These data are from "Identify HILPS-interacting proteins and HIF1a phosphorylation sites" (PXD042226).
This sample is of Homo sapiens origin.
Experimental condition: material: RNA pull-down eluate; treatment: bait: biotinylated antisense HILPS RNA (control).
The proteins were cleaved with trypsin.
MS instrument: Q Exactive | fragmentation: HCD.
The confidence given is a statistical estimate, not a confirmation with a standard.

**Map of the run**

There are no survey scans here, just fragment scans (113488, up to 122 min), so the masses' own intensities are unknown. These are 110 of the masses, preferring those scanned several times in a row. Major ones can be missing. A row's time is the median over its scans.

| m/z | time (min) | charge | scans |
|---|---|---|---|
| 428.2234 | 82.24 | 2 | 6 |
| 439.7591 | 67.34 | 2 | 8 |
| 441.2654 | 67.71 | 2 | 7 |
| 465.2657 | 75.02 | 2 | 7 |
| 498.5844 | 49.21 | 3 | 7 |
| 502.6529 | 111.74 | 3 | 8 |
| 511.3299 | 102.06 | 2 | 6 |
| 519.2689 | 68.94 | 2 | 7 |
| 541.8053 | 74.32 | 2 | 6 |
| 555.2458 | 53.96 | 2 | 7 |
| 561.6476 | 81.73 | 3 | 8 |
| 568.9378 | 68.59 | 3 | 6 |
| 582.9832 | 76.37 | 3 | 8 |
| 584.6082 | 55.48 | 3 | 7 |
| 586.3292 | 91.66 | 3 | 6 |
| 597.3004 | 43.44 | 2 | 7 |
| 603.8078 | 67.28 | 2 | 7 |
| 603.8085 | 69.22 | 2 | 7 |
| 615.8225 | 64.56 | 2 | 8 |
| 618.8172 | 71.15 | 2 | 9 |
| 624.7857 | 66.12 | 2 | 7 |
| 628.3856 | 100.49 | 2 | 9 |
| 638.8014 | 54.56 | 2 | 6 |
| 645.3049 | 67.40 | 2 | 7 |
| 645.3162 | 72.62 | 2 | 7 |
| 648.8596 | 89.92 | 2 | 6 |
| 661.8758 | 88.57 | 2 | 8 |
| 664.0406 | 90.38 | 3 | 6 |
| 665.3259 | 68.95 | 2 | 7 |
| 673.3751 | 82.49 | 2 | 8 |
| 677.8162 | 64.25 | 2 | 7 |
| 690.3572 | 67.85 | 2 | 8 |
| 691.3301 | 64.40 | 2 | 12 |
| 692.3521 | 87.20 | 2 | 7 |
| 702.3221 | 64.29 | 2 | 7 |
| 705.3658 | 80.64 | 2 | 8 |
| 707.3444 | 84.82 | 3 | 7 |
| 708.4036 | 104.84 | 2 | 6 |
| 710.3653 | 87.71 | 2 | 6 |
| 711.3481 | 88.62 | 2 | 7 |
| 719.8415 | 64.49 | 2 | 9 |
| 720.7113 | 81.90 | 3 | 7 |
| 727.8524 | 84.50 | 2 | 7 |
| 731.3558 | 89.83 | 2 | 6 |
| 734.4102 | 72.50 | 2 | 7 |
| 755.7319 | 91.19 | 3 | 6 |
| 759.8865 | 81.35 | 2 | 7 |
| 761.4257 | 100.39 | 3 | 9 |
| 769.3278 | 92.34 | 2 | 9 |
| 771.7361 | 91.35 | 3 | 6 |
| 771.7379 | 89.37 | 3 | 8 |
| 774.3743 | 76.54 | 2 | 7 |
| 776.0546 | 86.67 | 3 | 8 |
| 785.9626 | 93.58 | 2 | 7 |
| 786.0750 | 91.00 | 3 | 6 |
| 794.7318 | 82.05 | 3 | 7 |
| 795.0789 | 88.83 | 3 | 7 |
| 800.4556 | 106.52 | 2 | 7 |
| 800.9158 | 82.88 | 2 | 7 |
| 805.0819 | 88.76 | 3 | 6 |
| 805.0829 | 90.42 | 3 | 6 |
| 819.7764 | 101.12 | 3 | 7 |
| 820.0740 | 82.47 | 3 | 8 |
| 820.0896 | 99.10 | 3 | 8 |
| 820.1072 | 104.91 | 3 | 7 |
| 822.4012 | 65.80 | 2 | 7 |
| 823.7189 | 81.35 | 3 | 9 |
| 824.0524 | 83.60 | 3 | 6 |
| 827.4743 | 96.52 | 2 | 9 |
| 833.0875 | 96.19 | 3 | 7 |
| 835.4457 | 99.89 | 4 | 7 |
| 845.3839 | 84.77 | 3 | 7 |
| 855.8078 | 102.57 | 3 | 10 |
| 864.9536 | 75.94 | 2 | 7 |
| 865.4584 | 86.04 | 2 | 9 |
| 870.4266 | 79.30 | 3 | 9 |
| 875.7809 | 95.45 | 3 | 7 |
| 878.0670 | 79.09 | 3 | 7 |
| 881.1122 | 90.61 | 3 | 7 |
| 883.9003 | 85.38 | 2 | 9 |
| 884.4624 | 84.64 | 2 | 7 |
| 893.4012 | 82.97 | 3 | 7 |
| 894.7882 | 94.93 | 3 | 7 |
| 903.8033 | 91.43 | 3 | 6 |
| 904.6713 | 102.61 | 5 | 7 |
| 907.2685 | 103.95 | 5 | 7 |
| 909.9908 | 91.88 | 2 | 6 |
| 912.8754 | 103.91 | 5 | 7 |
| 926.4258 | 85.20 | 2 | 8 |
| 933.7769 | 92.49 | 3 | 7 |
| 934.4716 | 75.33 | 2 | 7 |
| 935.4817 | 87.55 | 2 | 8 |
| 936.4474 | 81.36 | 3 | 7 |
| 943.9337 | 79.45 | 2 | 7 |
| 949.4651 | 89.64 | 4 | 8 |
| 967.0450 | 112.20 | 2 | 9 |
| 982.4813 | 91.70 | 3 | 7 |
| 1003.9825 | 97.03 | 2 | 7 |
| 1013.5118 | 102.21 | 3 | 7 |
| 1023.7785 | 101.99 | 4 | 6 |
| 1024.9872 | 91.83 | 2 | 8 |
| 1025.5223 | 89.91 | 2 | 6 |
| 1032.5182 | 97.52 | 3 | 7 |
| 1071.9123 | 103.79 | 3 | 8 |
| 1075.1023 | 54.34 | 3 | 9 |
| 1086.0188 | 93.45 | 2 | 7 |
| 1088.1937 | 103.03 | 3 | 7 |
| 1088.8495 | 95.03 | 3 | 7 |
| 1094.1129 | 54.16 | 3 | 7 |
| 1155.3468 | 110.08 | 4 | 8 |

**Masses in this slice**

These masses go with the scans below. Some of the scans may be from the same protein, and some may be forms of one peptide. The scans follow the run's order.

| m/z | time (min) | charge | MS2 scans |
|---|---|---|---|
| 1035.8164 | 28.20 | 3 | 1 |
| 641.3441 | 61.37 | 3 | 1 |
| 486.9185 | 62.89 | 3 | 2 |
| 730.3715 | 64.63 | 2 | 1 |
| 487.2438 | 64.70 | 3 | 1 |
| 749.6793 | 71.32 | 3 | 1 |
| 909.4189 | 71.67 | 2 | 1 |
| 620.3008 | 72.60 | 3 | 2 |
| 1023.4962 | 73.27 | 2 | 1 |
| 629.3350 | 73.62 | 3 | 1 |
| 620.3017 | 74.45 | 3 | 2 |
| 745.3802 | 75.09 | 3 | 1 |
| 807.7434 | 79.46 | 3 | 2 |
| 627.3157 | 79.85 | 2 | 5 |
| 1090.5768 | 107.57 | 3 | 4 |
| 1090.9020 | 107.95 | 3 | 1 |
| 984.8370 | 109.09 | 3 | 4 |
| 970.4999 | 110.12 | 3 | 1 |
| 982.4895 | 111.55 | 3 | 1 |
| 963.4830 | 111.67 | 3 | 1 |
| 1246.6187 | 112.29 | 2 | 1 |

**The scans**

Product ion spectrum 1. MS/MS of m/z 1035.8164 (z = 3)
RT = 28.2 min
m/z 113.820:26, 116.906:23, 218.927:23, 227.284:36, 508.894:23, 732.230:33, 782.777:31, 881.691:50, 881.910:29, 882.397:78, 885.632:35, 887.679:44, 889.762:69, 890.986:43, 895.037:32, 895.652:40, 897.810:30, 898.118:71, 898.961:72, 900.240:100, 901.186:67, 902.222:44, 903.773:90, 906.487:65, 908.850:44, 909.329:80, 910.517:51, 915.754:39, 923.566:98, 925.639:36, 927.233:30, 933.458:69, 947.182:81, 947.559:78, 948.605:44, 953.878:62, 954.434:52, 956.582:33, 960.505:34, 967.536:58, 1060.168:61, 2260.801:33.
Marked peaks: -
Candidate: not identified

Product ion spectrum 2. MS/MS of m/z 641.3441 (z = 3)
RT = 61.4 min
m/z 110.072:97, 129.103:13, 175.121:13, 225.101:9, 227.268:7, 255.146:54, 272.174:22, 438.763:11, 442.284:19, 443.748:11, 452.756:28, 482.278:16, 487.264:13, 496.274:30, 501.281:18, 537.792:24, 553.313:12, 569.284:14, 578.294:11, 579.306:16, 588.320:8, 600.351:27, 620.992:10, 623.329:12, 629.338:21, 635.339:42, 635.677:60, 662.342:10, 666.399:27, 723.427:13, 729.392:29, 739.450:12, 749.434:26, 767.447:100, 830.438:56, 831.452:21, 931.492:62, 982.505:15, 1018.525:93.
Marked peaks:
m/z 175.121: y1
m/z 272.174: y2
m/z 501.281: y4
m/z 600.351: y5
m/z 729.392: y6
m/z 830.438: y7
m/z 931.492: y8
m/z 1018.525: y9
m/z 578.294: y10(2+)
m/z 553.313: b4
m/z 666.399: b5
m/z 767.447: b6
m/z 452.756: b7(2+)
m/z 496.274: b8(2+)
m/z 255.146: y2-17
m/z 569.284: y10-18(2+)
m/z 749.434: b6-18
m/z 443.748: b7-18(2+)
m/z 487.264: b8-18(2+)
m/z 537.792: b9-18(2+)
m/z 588.320: b10-18(2+)
m/z 739.450: a6
m/z 635.339: precursor-18(3+)
m/z 635.677: precursor-17(3+)
m/z 225.101: internal HS
m/z 110.072: imm. H
Candidate: [Carbamidomethyl]-RPELLTHSTTEVTQPR
Match confidence: 0.35
Could also be: RPE[Carbamidomethyl]LLTHSTTEVTQPR (prob. 0.30)
Source protein: General transcription factor II-I (GTF2I, P78347), if the peptide is right

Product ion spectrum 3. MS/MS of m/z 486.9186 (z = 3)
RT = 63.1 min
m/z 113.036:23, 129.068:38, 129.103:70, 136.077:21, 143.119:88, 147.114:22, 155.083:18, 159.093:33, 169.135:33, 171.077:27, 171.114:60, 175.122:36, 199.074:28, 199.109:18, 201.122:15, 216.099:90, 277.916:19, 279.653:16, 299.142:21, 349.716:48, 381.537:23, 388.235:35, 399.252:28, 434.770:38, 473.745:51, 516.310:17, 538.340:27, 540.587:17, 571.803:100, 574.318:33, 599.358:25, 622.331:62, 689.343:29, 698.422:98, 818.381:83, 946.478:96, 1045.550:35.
Marked peaks:
m/z 175.122: y1
m/z 388.235: y3
m/z 574.318: y4
m/z 689.343: y5
m/z 818.381: y6
m/z 946.478: y7
m/z 473.745: y7(2+)
m/z 1045.550: y8
m/z 571.803: y9(2+)
m/z 381.537: y9(3+)
m/z 622.331: y10(2+)
m/z 216.099: b2
m/z 199.074: b2-17
m/z 299.142: b3-18
m/z 171.114: internal TP-28
m/z 199.109: internal TP
m/z 159.093: imm. W
Candidate: TNTPVKEDWNVR
Match confidence: 0.99
Source protein: General transcription factor II-I (GTF2I, P78347)

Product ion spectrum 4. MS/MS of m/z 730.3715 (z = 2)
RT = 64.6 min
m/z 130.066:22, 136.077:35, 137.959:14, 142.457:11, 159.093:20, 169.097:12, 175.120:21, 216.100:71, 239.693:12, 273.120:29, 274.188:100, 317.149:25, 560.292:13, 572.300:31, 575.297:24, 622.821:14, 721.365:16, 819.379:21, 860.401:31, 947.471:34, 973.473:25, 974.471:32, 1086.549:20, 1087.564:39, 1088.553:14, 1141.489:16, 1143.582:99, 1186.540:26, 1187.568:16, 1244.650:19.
Relative to scan 3, this peptide measures about 0.99 Da heavier. Shared peaks include scan 3's b2 and y1. Moved by the same mass, divided by the ion's charge: scan 3's y6 to 819.379, y7 to 947.471, y9(2+) to 572.300, y10(2+) to 622.821.
Marked peaks:
m/z 175.120: y1
m/z 274.188: y2
m/z 575.297: y4
m/z 819.379: y6
m/z 947.471: y7
m/z 1143.582: y9
m/z 572.300: y9(2+)
m/z 1244.650: y10
m/z 622.821: y10(2+)
m/z 216.100: b2
m/z 317.149: b3
m/z 1186.540: b10
m/z 721.365: precursor-18(2+)
m/z 159.093: imm. W
Candidate: TNTPVKEDWN[Deamidated]VR
Match confidence: 0.90
Source protein: General transcription factor II-I (GTF2I, P78347)

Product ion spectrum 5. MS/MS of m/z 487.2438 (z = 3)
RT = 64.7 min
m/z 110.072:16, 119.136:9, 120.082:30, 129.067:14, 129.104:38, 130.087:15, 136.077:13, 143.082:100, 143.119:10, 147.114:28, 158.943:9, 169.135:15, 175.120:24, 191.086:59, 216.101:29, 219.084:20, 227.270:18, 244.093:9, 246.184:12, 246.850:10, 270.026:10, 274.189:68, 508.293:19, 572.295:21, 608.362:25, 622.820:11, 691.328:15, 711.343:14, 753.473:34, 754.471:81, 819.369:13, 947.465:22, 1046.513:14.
Same neutral mass as scan 4, in a different charge state and at about the same time. Recurring here: that scan's b2, y1, y2, y6, y7, y9(2+) and y10(2+).
Marked peaks:
m/z 175.120: y1
m/z 274.189: y2
m/z 819.369: y6
m/z 947.465: y7
m/z 572.295: y9(2+)
m/z 622.820: y10(2+)
m/z 216.101: b2
Candidate: TNTPVKEDWN[Deamidated]VR
Match confidence: 0.98
Source protein: General transcription factor II-I (GTF2I, P78347)

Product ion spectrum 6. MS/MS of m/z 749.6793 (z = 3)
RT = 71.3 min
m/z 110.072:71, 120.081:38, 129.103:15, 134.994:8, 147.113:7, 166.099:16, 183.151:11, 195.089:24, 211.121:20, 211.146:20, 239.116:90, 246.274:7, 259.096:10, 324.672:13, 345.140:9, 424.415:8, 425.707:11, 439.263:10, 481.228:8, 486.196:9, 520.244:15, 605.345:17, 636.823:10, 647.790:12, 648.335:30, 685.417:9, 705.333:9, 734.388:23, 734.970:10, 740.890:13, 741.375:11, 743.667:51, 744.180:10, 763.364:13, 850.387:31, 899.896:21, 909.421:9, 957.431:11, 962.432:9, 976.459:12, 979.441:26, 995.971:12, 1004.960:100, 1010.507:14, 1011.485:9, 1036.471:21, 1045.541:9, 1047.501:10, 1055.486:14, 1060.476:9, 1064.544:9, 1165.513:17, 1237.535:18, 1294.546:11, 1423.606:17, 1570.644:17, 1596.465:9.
Marked peaks:
m/z 520.244: y4
m/z 648.335: y5
m/z 324.672: y5(2+)
m/z 763.364: y6
m/z 850.387: y7
m/z 425.707: y7(2+)
m/z 979.441: y8
m/z 1237.535: y10
m/z 899.896: y14(2+)
m/z 1004.960: y16(2+)
m/z 1055.486: y17(2+)
m/z 239.116: b2
m/z 734.388: b6
m/z 1010.507: b8
m/z 211.121: a2
m/z 743.667: precursor-18(3+)
m/z 183.151: internal PL-28
m/z 211.146: internal PL
m/z 259.096: internal EE
m/z 110.072: imm. H
m/z 120.081: imm. F
Candidate: HTPLVE[Carbamidomethyl]FEEEESDKRESE
Match confidence: 0.35
Could also be: HTPLVEFEEE[Carbamidomethyl]ESDKRESE (prob. 0.10)
Source protein: Methylcrotonoyl-CoA carboxylase subunit alpha, mitochondrial (MCCC1, Q96RQ3), if the peptide is right

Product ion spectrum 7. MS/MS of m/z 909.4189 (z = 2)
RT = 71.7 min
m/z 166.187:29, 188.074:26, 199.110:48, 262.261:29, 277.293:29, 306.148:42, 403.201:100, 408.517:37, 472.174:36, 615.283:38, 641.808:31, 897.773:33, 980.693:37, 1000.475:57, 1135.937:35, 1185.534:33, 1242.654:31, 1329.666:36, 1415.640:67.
Marked peaks:
m/z 306.148: y2
m/z 403.201: y3
m/z 615.283: y5
m/z 1000.475: y8
m/z 1415.640: b13
m/z 472.174: b5-18
m/z 641.808: b12-18(2+)
m/z 199.110: internal PT
Candidate: ETDGSSQIKQEPDPTW
Match confidence: 0.90
Source protein: General transcription factor II-I (GTF2I, P78347)

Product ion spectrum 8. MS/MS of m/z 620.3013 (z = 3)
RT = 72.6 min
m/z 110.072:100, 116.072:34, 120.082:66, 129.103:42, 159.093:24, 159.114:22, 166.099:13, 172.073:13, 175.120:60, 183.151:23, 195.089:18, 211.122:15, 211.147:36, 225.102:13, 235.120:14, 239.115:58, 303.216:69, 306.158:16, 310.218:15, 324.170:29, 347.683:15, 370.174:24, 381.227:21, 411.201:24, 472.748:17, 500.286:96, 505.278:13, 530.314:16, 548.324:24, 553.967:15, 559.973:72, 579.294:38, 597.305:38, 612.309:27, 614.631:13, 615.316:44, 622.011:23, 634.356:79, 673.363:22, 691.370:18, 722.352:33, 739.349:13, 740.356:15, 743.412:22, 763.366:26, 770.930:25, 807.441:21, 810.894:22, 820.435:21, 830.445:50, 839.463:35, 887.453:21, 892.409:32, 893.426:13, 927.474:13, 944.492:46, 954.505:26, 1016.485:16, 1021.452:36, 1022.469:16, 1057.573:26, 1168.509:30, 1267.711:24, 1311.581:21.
Marked peaks:
m/z 175.120: y1
m/z 303.216: y2
m/z 505.278: y4
m/z 763.366: y6
m/z 892.409: y7
m/z 1021.452: y8
m/z 1168.509: y9
m/z 1311.581: y10
m/z 810.894: y13(2+)
m/z 239.115: b2
m/z 548.324: b5
m/z 691.370: b6
m/z 530.314: b5-18
m/z 673.363: b6-18
m/z 820.435: b7-18
m/z 211.122: a2
m/z 614.631: precursor-17(3+)
m/z 110.072: imm. H
m/z 120.082: imm. F
Candidate: HTPLVE[Methyl]FEEEESDKR
Match confidence: 0.90
Source protein: Methylcrotonoyl-CoA carboxylase subunit alpha, mitochondrial (MCCC1, Q96RQ3)

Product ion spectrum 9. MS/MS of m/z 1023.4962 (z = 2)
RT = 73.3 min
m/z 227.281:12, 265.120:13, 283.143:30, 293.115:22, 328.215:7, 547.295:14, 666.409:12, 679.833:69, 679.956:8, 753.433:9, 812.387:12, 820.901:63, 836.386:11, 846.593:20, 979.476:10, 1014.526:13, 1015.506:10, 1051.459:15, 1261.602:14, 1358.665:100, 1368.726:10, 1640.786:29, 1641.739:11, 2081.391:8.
Marked peaks:
m/z 836.386: y8
m/z 1051.459: y10
m/z 1261.602: y12
m/z 1358.665: y13
m/z 679.833: y13(2+)
m/z 1640.786: y16
m/z 820.901: y16(2+)
m/z 293.115: b2
m/z 812.387: y16-17(2+)
m/z 265.120: a2
m/z 283.143: internal PGQ
Candidate: EYIPGQPPLSQSSDSSPTR
Match confidence: 0.90
Source protein: Bifunctional glutamate/proline--tRNA ligase (EPRS1, P07814)

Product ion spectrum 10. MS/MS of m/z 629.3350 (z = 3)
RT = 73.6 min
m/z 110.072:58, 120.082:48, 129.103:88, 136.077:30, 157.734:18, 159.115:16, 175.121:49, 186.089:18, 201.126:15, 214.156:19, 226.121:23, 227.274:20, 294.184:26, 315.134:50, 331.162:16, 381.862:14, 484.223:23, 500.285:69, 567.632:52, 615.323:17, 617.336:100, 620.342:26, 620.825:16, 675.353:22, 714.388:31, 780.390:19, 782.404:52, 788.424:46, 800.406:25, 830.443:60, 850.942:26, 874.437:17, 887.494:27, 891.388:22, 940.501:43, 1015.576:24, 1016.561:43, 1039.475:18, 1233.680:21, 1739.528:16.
Marked peaks:
m/z 175.121: y1
m/z 617.336: y6
m/z 714.388: y7
m/z 940.501: y9
m/z 1233.680: y12
m/z 850.942: y16(2+)
m/z 186.089: b2
m/z 315.134: b3
m/z 294.184: internal PPV
Candidate: ANELPQPPVPEPAN[Deamidated]AGKR
Match confidence: 0.35
Source protein: General transcription factor II-I (GTF2I, P78347), if the peptide is right

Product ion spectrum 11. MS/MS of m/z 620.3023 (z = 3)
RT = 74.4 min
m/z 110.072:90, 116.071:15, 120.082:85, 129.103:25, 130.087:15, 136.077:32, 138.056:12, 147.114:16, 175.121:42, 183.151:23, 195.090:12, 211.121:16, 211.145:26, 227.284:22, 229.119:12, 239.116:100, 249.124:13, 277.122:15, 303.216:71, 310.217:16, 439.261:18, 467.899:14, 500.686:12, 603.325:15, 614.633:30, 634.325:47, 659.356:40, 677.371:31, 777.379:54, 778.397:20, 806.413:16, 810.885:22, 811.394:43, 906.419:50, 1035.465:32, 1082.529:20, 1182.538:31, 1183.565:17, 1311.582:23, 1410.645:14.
Same precursor as scan 8, but 2 min later. A modification may sit on another residue here, which would move the fragments between the two sites. The peaks in common include scan 8's b2, y1, y2 and y10.
Marked peaks:
m/z 175.121: y1
m/z 303.216: y2
m/z 634.325: y5
m/z 777.379: y6
m/z 906.419: y7
m/z 1035.465: y8
m/z 1182.538: y9
m/z 1311.582: y10
m/z 1410.645: y11
m/z 239.116: b2
m/z 677.371: b6
m/z 1082.529: b9
m/z 659.356: b6-18
m/z 211.121: a2
m/z 614.633: precursor-17(3+)
m/z 183.151: internal PL-28
m/z 211.145: internal PL
m/z 229.119: internal VE
m/z 249.124: internal EF-28
m/z 277.122: internal EF
m/z 310.217: internal PLV
m/z 439.261: internal PLVE
m/z 110.072: imm. H
m/z 120.082: imm. F
Candidate: HTPLVEFEEE[Methyl]ESDKR
Match confidence: 0.85
Source protein: Methylcrotonoyl-CoA carboxylase subunit alpha, mitochondrial (MCCC1, Q96RQ3)

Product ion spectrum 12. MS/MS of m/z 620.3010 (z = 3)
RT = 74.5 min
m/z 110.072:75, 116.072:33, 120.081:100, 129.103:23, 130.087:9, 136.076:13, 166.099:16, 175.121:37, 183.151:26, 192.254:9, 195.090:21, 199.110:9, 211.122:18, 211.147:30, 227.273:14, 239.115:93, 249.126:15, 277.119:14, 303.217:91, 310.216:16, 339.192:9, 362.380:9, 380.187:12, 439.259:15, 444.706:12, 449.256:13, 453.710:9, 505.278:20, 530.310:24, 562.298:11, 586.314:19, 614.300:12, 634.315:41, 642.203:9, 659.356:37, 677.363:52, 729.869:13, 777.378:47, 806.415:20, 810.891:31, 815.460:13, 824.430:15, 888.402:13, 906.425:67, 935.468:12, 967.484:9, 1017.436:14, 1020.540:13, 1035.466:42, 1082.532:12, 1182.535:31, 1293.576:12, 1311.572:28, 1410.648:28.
The same precursor as scan 8, but 2 min later. A modification may sit on another residue here, which would move the fragments between the two sites. The peaks in common include scan 8's b2, y1, y2, y4, y10 and y13(2+).
Marked peaks:
m/z 175.121: y1
m/z 303.217: y2
m/z 505.278: y4
m/z 634.315: y5
m/z 777.378: y6
m/z 906.425: y7
m/z 453.710: y7(2+)
m/z 1035.466: y8
m/z 1182.535: y9
m/z 1311.572: y10
m/z 1410.648: y11
m/z 810.891: y13(2+)
m/z 239.115: b2
m/z 449.256: b4
m/z 677.363: b6
m/z 339.192: b6(2+)
m/z 824.430: b7
m/z 1082.532: b9
m/z 380.187: y6-18(2+)
m/z 888.402: y7-18
m/z 444.706: y7-18(2+)
m/z 1017.436: y8-18
m/z 1293.576: y10-18
m/z 530.310: b5-18
m/z 659.356: b6-18
m/z 806.415: b7-18
m/z 935.468: b8-18
m/z 211.122: a2
m/z 614.300: precursor-18(3+)
m/z 183.151: internal PL-28
m/z 199.110: internal TP
m/z 211.147: internal PL
m/z 249.126: internal EF-28
m/z 277.119: internal EF
m/z 310.216: internal PLV
m/z 439.259: internal PLVE
m/z 110.072: imm. H
m/z 120.081: imm. F
Candidate: HTPLVEFEEE[Methyl]ESDKR
Match confidence: 0.85
Source protein: Methylcrotonoyl-CoA carboxylase subunit alpha, mitochondrial (MCCC1, Q96RQ3)

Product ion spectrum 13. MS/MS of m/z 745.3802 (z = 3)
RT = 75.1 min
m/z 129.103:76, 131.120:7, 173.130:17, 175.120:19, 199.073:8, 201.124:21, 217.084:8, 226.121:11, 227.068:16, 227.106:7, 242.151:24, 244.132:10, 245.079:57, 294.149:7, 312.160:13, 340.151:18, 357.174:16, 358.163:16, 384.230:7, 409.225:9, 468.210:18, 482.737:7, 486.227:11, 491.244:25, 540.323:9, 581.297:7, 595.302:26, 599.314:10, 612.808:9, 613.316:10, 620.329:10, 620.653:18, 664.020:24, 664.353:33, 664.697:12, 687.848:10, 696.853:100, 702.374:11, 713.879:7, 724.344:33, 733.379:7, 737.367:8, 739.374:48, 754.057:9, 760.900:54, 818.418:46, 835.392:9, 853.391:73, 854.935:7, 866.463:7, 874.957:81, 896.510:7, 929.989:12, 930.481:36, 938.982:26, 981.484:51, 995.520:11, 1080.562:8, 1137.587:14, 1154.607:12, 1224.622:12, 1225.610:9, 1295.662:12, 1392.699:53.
Marked peaks:
m/z 175.120: y1
m/z 409.225: y3
m/z 595.302: y4
m/z 724.344: y5
m/z 853.391: y6
m/z 981.484: y7
m/z 491.244: y7(2+)
m/z 1080.562: y8
m/z 1137.587: y9
m/z 1224.622: y10
m/z 612.808: y10(2+)
m/z 1295.662: y11
m/z 1392.699: y12
m/z 696.853: y12(2+)
m/z 760.900: y13(2+)
m/z 818.418: y14(2+)
m/z 874.957: y15(2+)
m/z 938.982: y16(2+)
m/z 995.520: y17(2+)
m/z 664.020: y17(3+)
m/z 245.079: b2
m/z 358.163: b3
m/z 486.227: b4
m/z 599.314: b5
m/z 835.392: y6-18
m/z 482.737: y7-17(2+)
m/z 687.848: y12-18(2+)
m/z 929.989: y16-18(2+)
m/z 930.481: y16-17(2+)
m/z 227.068: b2-18
m/z 340.151: b3-18
m/z 468.210: b4-18
m/z 581.297: b5-18
m/z 217.084: a2
m/z 739.374: precursor-18(3+)
m/z 242.151: internal LQ
m/z 244.132: internal DK
m/z 384.230: internal KPAS
m/z 664.353: y17(3+) 13C
Candidate: EDLQLDKPASGVKEEWYAR
Match confidence: 0.99
Source protein: General transcription factor II-I (GTF2I, P78347)

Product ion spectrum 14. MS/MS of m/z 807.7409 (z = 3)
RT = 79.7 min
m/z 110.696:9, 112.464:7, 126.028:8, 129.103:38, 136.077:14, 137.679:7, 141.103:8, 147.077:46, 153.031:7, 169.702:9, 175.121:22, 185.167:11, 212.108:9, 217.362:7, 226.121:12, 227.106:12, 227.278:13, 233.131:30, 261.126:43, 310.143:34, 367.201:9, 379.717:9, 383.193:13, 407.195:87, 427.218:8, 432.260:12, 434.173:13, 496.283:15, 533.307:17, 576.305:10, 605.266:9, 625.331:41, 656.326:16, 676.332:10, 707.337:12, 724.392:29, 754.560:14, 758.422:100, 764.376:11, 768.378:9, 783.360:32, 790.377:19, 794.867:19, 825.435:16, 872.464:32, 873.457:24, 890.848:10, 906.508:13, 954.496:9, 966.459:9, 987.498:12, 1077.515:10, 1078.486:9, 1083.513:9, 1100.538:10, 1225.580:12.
Marked peaks:
m/z 175.121: y1
m/z 432.260: y4
m/z 533.307: y5
m/z 758.422: y7
m/z 379.717: y7(2+)
m/z 872.464: y8
m/z 1100.538: y10
m/z 656.326: y12(2+)
m/z 383.193: b3
m/z 496.283: b4
m/z 625.331: b5
m/z 724.392: b6
m/z 825.435: b7
m/z 1083.513: y10-17
m/z 676.332: y13-17(2+)
m/z 790.377: y15-17(2+)
m/z 906.508: b8-18
m/z 129.103: a1
m/z 226.121: internal PQ
m/z 227.106: internal PE
Candidate: [Carbamidomethyl]-VPEIEVTVEGPNNNNPQTSAVR
Match confidence: 0.70
Source protein: General transcription factor II-I (GTF2I, P78347), if the peptide is right

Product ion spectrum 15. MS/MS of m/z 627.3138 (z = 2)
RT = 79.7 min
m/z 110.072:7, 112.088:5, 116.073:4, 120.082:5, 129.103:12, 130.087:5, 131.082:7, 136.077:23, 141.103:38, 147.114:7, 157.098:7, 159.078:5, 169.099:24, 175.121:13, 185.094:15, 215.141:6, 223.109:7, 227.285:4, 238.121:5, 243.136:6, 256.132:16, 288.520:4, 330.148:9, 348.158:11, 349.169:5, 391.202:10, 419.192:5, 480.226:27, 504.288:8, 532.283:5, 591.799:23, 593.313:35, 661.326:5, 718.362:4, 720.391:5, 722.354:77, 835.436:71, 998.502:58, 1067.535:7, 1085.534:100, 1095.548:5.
Marked peaks:
m/z 175.121: y1
m/z 480.226: y4
m/z 593.313: y5
m/z 722.354: y6
m/z 835.436: y7
m/z 998.502: y8
m/z 1085.534: y9
m/z 591.799: y10(2+)
m/z 169.099: b2
m/z 256.132: b3
m/z 419.192: b4
m/z 532.283: b5
m/z 661.326: b6
m/z 1067.535: y9-18
m/z 238.121: b3-18
m/z 141.103: a2
m/z 391.202: a4
m/z 504.288: a5
m/z 157.098: internal PS-28
m/z 185.094: internal PS
m/z 215.141: internal LE-28
m/z 243.136: internal LE
m/z 330.148: internal PSY-18
m/z 348.158: internal PSY
m/z 112.088: imm. R-17
m/z 136.077: imm. Y
Candidate: APSYLEISSMR
Match confidence: 0.99
Source protein: General transcription factor II-I (GTF2I, P78347)

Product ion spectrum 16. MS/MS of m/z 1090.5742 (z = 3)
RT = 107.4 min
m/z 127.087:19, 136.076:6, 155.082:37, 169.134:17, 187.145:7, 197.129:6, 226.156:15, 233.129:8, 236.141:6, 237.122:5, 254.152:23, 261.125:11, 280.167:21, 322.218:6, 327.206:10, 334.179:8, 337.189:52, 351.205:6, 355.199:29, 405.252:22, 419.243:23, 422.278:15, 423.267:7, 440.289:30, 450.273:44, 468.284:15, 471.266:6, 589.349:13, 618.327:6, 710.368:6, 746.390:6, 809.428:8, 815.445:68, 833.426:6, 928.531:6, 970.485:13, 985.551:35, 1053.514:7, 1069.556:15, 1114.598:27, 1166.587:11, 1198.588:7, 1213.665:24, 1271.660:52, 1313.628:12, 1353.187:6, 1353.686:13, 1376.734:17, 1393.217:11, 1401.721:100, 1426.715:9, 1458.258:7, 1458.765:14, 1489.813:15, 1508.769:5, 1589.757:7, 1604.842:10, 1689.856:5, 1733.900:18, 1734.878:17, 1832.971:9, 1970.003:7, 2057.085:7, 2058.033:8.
Marked peaks:
m/z 419.243: y3
m/z 589.349: y5
m/z 815.445: y7
m/z 928.531: y8
m/z 985.551: y9
m/z 1114.598: y10
m/z 1376.734: y12
m/z 1489.813: y13
m/z 1604.842: y14
m/z 1733.900: y15
m/z 1832.971: y16
m/z 1970.003: y17
m/z 1166.587: y20(2+)
m/z 1271.660: y22(2+)
m/z 1353.187: y23(2+)
m/z 1401.721: y24(2+)
m/z 1458.258: y25(2+)
m/z 1508.769: y26(2+)
m/z 155.082: b2
m/z 254.152: b3
m/z 355.199: b4
m/z 468.284: b5
m/z 1213.665: b11
m/z 1393.217: y24-17(2+)
m/z 236.141: b3-18
m/z 337.189: b4-18
m/z 450.273: b5-18
m/z 1069.556: b19-18(2+)
m/z 127.087: a2
m/z 226.156: a3
m/z 327.206: a4
m/z 440.289: a5
m/z 169.134: internal PV-28
m/z 197.129: internal PV
m/z 233.129: internal PY-28
m/z 261.125: internal PY
m/z 471.266: internal IPYP
m/z 710.368: internal PLFQSH
m/z 746.390: internal PYPLFQ
m/z 136.076: imm. Y
m/z 1353.686: y23(2+) 13C
m/z 1458.765: y25(2+) 13C
Candidate: GPVTIPYPLFQSHVEDLYVEGLPEGIPFR
Match confidence: 0.99
Source protein: General transcription factor II-I (GTF2I, P78347)

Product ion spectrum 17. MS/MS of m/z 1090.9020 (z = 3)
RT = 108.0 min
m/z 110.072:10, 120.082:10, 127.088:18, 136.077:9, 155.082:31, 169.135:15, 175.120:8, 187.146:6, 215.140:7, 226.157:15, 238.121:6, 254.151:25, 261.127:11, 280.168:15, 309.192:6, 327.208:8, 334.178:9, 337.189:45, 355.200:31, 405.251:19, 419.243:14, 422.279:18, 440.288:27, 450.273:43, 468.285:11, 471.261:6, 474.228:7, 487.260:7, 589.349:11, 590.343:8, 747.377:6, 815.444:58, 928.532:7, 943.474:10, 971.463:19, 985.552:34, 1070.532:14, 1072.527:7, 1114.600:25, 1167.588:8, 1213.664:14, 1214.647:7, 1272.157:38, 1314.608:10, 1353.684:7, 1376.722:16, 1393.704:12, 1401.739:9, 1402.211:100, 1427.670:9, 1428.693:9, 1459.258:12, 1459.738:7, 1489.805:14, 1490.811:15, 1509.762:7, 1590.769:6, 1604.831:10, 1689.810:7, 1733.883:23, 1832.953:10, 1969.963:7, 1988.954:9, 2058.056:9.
Compared with scan 16, this peptide measures about 0.98 Da heavier. Shared peaks include scan 16's y8, y9, y10, y12, y13, y14, y15 and y16. Shifted by that mass, divided by the ion's charge: that scan's b11 to 1214.647, y22(2+) to 1272.157, y23(2+) to 1353.684, y24(2+) to 1402.211.
Marked peaks:
m/z 175.120: y1
m/z 419.243: y3
m/z 589.349: y5
m/z 815.444: y7
m/z 928.532: y8
m/z 985.552: y9
m/z 1114.600: y10
m/z 1213.664: y11
m/z 1376.722: y12
m/z 1489.805: y13
m/z 1604.831: y14
m/z 1733.883: y15
m/z 1832.953: y16
m/z 1272.157: y22(2+)
m/z 1353.684: y23(2+)
m/z 1402.211: y24(2+)
m/z 155.082: b2
m/z 254.151: b3
m/z 355.200: b4
m/z 468.285: b5
m/z 1214.647: b11
m/z 2058.056: b18
m/z 1393.704: y24-17(2+)
m/z 337.189: b4-18
m/z 450.273: b5-18
m/z 1070.532: b19-17(2+)
m/z 127.088: a2
m/z 226.157: a3
m/z 440.288: a5
m/z 187.146: internal TI-28
m/z 215.140: internal TI
m/z 261.127: internal PY
m/z 471.261: internal IPYP
m/z 487.260: internal PLFQ[Deamidated]
m/z 747.377: internal PYPLFQ[Deamidated]
m/z 110.072: imm. H
m/z 120.082: imm. F
m/z 136.077: imm. Y
m/z 1490.811: y13 13C
Candidate: GPVTIPYPLFQ[Deamidated]SHVEDLYVEGLPEGIPFR
Match confidence: 0.90
Source protein: General transcription factor II-I (GTF2I, P78347)

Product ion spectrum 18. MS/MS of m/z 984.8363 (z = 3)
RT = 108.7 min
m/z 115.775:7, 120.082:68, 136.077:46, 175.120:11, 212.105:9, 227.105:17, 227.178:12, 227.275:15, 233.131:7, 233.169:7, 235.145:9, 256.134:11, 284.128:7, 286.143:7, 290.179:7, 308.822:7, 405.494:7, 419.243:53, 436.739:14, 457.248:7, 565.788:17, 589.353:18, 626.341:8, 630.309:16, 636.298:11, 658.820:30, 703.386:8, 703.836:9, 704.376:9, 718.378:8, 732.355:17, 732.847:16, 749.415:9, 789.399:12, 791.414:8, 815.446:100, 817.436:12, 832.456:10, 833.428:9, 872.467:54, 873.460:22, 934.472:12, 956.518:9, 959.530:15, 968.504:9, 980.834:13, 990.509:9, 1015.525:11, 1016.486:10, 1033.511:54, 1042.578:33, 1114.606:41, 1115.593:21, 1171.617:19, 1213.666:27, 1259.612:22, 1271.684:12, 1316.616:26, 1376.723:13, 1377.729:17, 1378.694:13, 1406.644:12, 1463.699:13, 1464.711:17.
Marked peaks:
m/z 175.120: y1
m/z 419.243: y3
m/z 589.353: y5
m/z 815.446: y7
m/z 1114.606: y10
m/z 1213.666: y11
m/z 1376.723: y12
m/z 1378.694: y23(2+)
m/z 457.248: b4
m/z 703.386: b6
m/z 1033.511: b9
m/z 1316.616: b11
m/z 1463.699: b12
m/z 1016.486: b9-17
m/z 212.105: internal NP
m/z 227.105: internal PE
m/z 284.128: internal PE[Carbamidomethyl]
m/z 286.143: internal VEG
m/z 120.082: imm. F
m/z 136.077: imm. Y
m/z 1377.729: y12 13C
m/z 1464.711: b12 13C
Candidate: VPYPVFESNPE[Carbamidomethyl]FLYVEGLPEGIPFR
Match confidence: 0.60
Could also be: VPYPVFESNPE[Carbamidomethyl]FLYVELGPEGIPFR (prob. 0.05)
Source protein: General transcription factor II-I (GTF2I, P78347), if the peptide is right

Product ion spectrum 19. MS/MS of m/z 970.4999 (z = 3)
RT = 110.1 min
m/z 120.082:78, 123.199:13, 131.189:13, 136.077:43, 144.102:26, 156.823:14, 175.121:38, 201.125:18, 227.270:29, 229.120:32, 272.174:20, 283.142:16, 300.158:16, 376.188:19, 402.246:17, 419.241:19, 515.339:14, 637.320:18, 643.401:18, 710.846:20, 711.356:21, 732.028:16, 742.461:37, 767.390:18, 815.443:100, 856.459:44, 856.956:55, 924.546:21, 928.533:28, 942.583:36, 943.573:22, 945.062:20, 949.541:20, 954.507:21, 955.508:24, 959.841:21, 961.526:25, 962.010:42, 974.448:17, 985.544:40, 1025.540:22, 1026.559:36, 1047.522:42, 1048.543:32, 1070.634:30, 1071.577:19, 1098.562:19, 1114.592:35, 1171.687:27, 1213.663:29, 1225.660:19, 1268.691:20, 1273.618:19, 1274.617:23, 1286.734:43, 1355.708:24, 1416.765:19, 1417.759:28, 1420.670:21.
Marked peaks:
m/z 175.121: y1
m/z 419.241: y3
m/z 815.443: y7
m/z 928.533: y8
m/z 985.544: y9
m/z 1114.592: y10
m/z 1213.663: y11
m/z 1047.522: b9
m/z 1273.618: b11
m/z 1420.670: b12
m/z 300.158: internal EGL
m/z 120.082: imm. F
m/z 136.077: imm. Y
m/z 1274.617: b11 13C
Candidate: VPYPVFE[Methyl]SNPEFLYVEGLPEGIPFR
Match confidence: 0.30
Could also be: VPYPVFESNPE[Methyl]FLYVEGLPEGIPFR (prob. 0.05)
Source protein: General transcription factor II-I (GTF2I, P78347), if the peptide is right

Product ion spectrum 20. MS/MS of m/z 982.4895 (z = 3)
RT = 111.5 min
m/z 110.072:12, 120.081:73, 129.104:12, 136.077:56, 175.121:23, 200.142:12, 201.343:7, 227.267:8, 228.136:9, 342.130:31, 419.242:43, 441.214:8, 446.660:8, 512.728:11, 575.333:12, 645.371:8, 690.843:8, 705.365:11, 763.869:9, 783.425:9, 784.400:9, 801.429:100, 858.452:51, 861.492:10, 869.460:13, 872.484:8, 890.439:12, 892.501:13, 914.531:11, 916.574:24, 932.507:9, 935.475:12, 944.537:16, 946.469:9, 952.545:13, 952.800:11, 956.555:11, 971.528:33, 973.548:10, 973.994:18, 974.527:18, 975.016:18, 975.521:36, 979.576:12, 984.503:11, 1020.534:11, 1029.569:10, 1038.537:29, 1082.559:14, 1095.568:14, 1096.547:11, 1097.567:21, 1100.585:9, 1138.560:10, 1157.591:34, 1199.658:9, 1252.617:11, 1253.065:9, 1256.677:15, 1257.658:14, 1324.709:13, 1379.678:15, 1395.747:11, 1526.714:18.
Marked peaks:
m/z 175.121: y1
m/z 419.242: y3
m/z 575.333: y5
m/z 801.429: y7
m/z 971.528: y9
m/z 1157.591: y10
m/z 1256.677: y11
m/z 1038.537: b9
m/z 1379.678: b12
m/z 1526.714: b13
m/z 783.425: y7-18
m/z 784.400: y7-17
m/z 1020.534: b9-18
m/z 342.130: internal PED
m/z 705.365: internal PFALFE
m/z 120.081: imm. F
m/z 136.077: imm. Y
Candidate: VPFALFESFPEDFYVE[Carbamidomethyl]GLPEGVPFR
Match confidence: 0.35
Source protein: General transcription factor II-I (GTF2I, P78347), if the peptide is right

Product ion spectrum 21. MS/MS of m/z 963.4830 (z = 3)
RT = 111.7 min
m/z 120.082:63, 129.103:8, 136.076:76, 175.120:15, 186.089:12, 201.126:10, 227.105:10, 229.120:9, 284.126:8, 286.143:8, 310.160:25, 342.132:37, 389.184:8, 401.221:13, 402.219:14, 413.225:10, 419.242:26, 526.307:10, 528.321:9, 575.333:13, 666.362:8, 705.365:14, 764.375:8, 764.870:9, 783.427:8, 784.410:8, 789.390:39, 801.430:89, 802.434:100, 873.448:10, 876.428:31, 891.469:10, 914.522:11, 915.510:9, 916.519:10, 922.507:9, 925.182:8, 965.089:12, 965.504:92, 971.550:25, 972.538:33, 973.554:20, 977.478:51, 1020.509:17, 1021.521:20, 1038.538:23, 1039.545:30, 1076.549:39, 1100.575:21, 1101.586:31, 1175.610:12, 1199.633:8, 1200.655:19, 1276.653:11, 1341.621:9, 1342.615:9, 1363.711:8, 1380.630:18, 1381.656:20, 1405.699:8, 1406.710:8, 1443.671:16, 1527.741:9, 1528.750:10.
Marked peaks:
m/z 175.120: y1
m/z 419.242: y3
m/z 575.333: y5
m/z 801.430: y7
m/z 401.221: y7(2+)
m/z 914.522: y8
m/z 1100.575: y10
m/z 528.321: b5
m/z 891.469: b8
m/z 1038.538: b9
m/z 402.219: y3-17
m/z 783.427: y7-18
m/z 784.410: y7-17
m/z 873.448: b8-18
m/z 284.126: internal PEG
m/z 286.143: internal VEG
m/z 342.132: internal PED
m/z 705.365: internal PFALFE
m/z 120.082: imm. F
m/z 136.076: imm. Y
m/z 1039.545: b9 13C
Candidate: VPFALFESFPEDFYVEGLPEGVPFR
Match confidence: 0.90
Source protein: General transcription factor II-I (GTF2I, P78347)

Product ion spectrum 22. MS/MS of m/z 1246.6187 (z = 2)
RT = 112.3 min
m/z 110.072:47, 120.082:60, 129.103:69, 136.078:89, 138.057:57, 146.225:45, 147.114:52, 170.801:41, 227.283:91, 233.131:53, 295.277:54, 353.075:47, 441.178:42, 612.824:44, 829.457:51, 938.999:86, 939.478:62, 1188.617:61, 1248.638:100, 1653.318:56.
Marked peaks: -
Candidate: unassigned

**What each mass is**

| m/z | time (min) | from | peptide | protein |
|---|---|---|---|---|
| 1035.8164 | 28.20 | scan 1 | unlabelled | - |
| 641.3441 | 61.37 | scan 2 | [Carbamidomethyl]-RPELLTHSTTEVTQPR (only a guess) | GTF2I, if the peptide is right |
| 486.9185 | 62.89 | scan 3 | TNTPVKEDWNVR | GTF2I |
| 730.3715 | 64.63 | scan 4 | TNTPVKEDWN[Deamidated]VR | GTF2I |
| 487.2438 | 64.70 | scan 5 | TNTPVKEDWN[Deamidated]VR | GTF2I |
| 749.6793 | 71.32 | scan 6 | HTPLVE[Carbamidomethyl]FEEEESDKRESE (only a guess) | MCCC1, if the peptide is right |
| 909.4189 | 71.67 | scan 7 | ETDGSSQIKQEPDPTW | GTF2I |
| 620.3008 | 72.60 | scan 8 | HTPLVE[Methyl]FEEEESDKR | MCCC1 |
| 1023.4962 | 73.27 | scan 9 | EYIPGQPPLSQSSDSSPTR | EPRS1 |
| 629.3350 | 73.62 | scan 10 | ANELPQPPVPEPAN[Deamidated]AGKR (only a guess) | GTF2I, if the peptide is right |
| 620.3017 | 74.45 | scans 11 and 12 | HTPLVEFEEE[Methyl]ESDKR | MCCC1 |
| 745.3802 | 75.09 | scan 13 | EDLQLDKPASGVKEEWYAR | GTF2I |
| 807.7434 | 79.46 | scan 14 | [Carbamidomethyl]-VPEIEVTVEGPNNNNPQTSAVR (uncertain) | GTF2I, if the peptide is right |
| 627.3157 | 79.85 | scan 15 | APSYLEISSMR | GTF2I |
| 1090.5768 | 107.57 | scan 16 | GPVTIPYPLFQSHVEDLYVEGLPEGIPFR | GTF2I |
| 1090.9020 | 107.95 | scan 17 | GPVTIPYPLFQ[Deamidated]SHVEDLYVEGLPEGIPFR | GTF2I |
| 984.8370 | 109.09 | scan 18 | VPYPVFESNPE[Carbamidomethyl]FLYVEGLPEGIPFR (uncertain) | GTF2I, if the peptide is right |
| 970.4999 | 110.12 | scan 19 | VPYPVFE[Methyl]SNPEFLYVEGLPEGIPFR (only a guess) | GTF2I, if the peptide is right |
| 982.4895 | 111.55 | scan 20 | VPFALFESFPEDFYVE[Carbamidomethyl]GLPEGVPFR (only a guess) | GTF2I, if the peptide is right |
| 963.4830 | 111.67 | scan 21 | VPFALFESFPEDFYVEGLPEGVPFR | GTF2I |
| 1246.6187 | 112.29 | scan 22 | unlabelled | - |

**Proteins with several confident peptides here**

- Scans 3, 4, 5, 7, 13, 15, 16, 17 and 21: 6 peptides of General transcription factor II-I (GTF2I, P78347). These scans cover residues 381-409, 444-462, 556-567, 757-781, 917-927 and 983-998 of its 998 residues. Scans 2, 10, 14, 18, 19 and 20 may belong here too.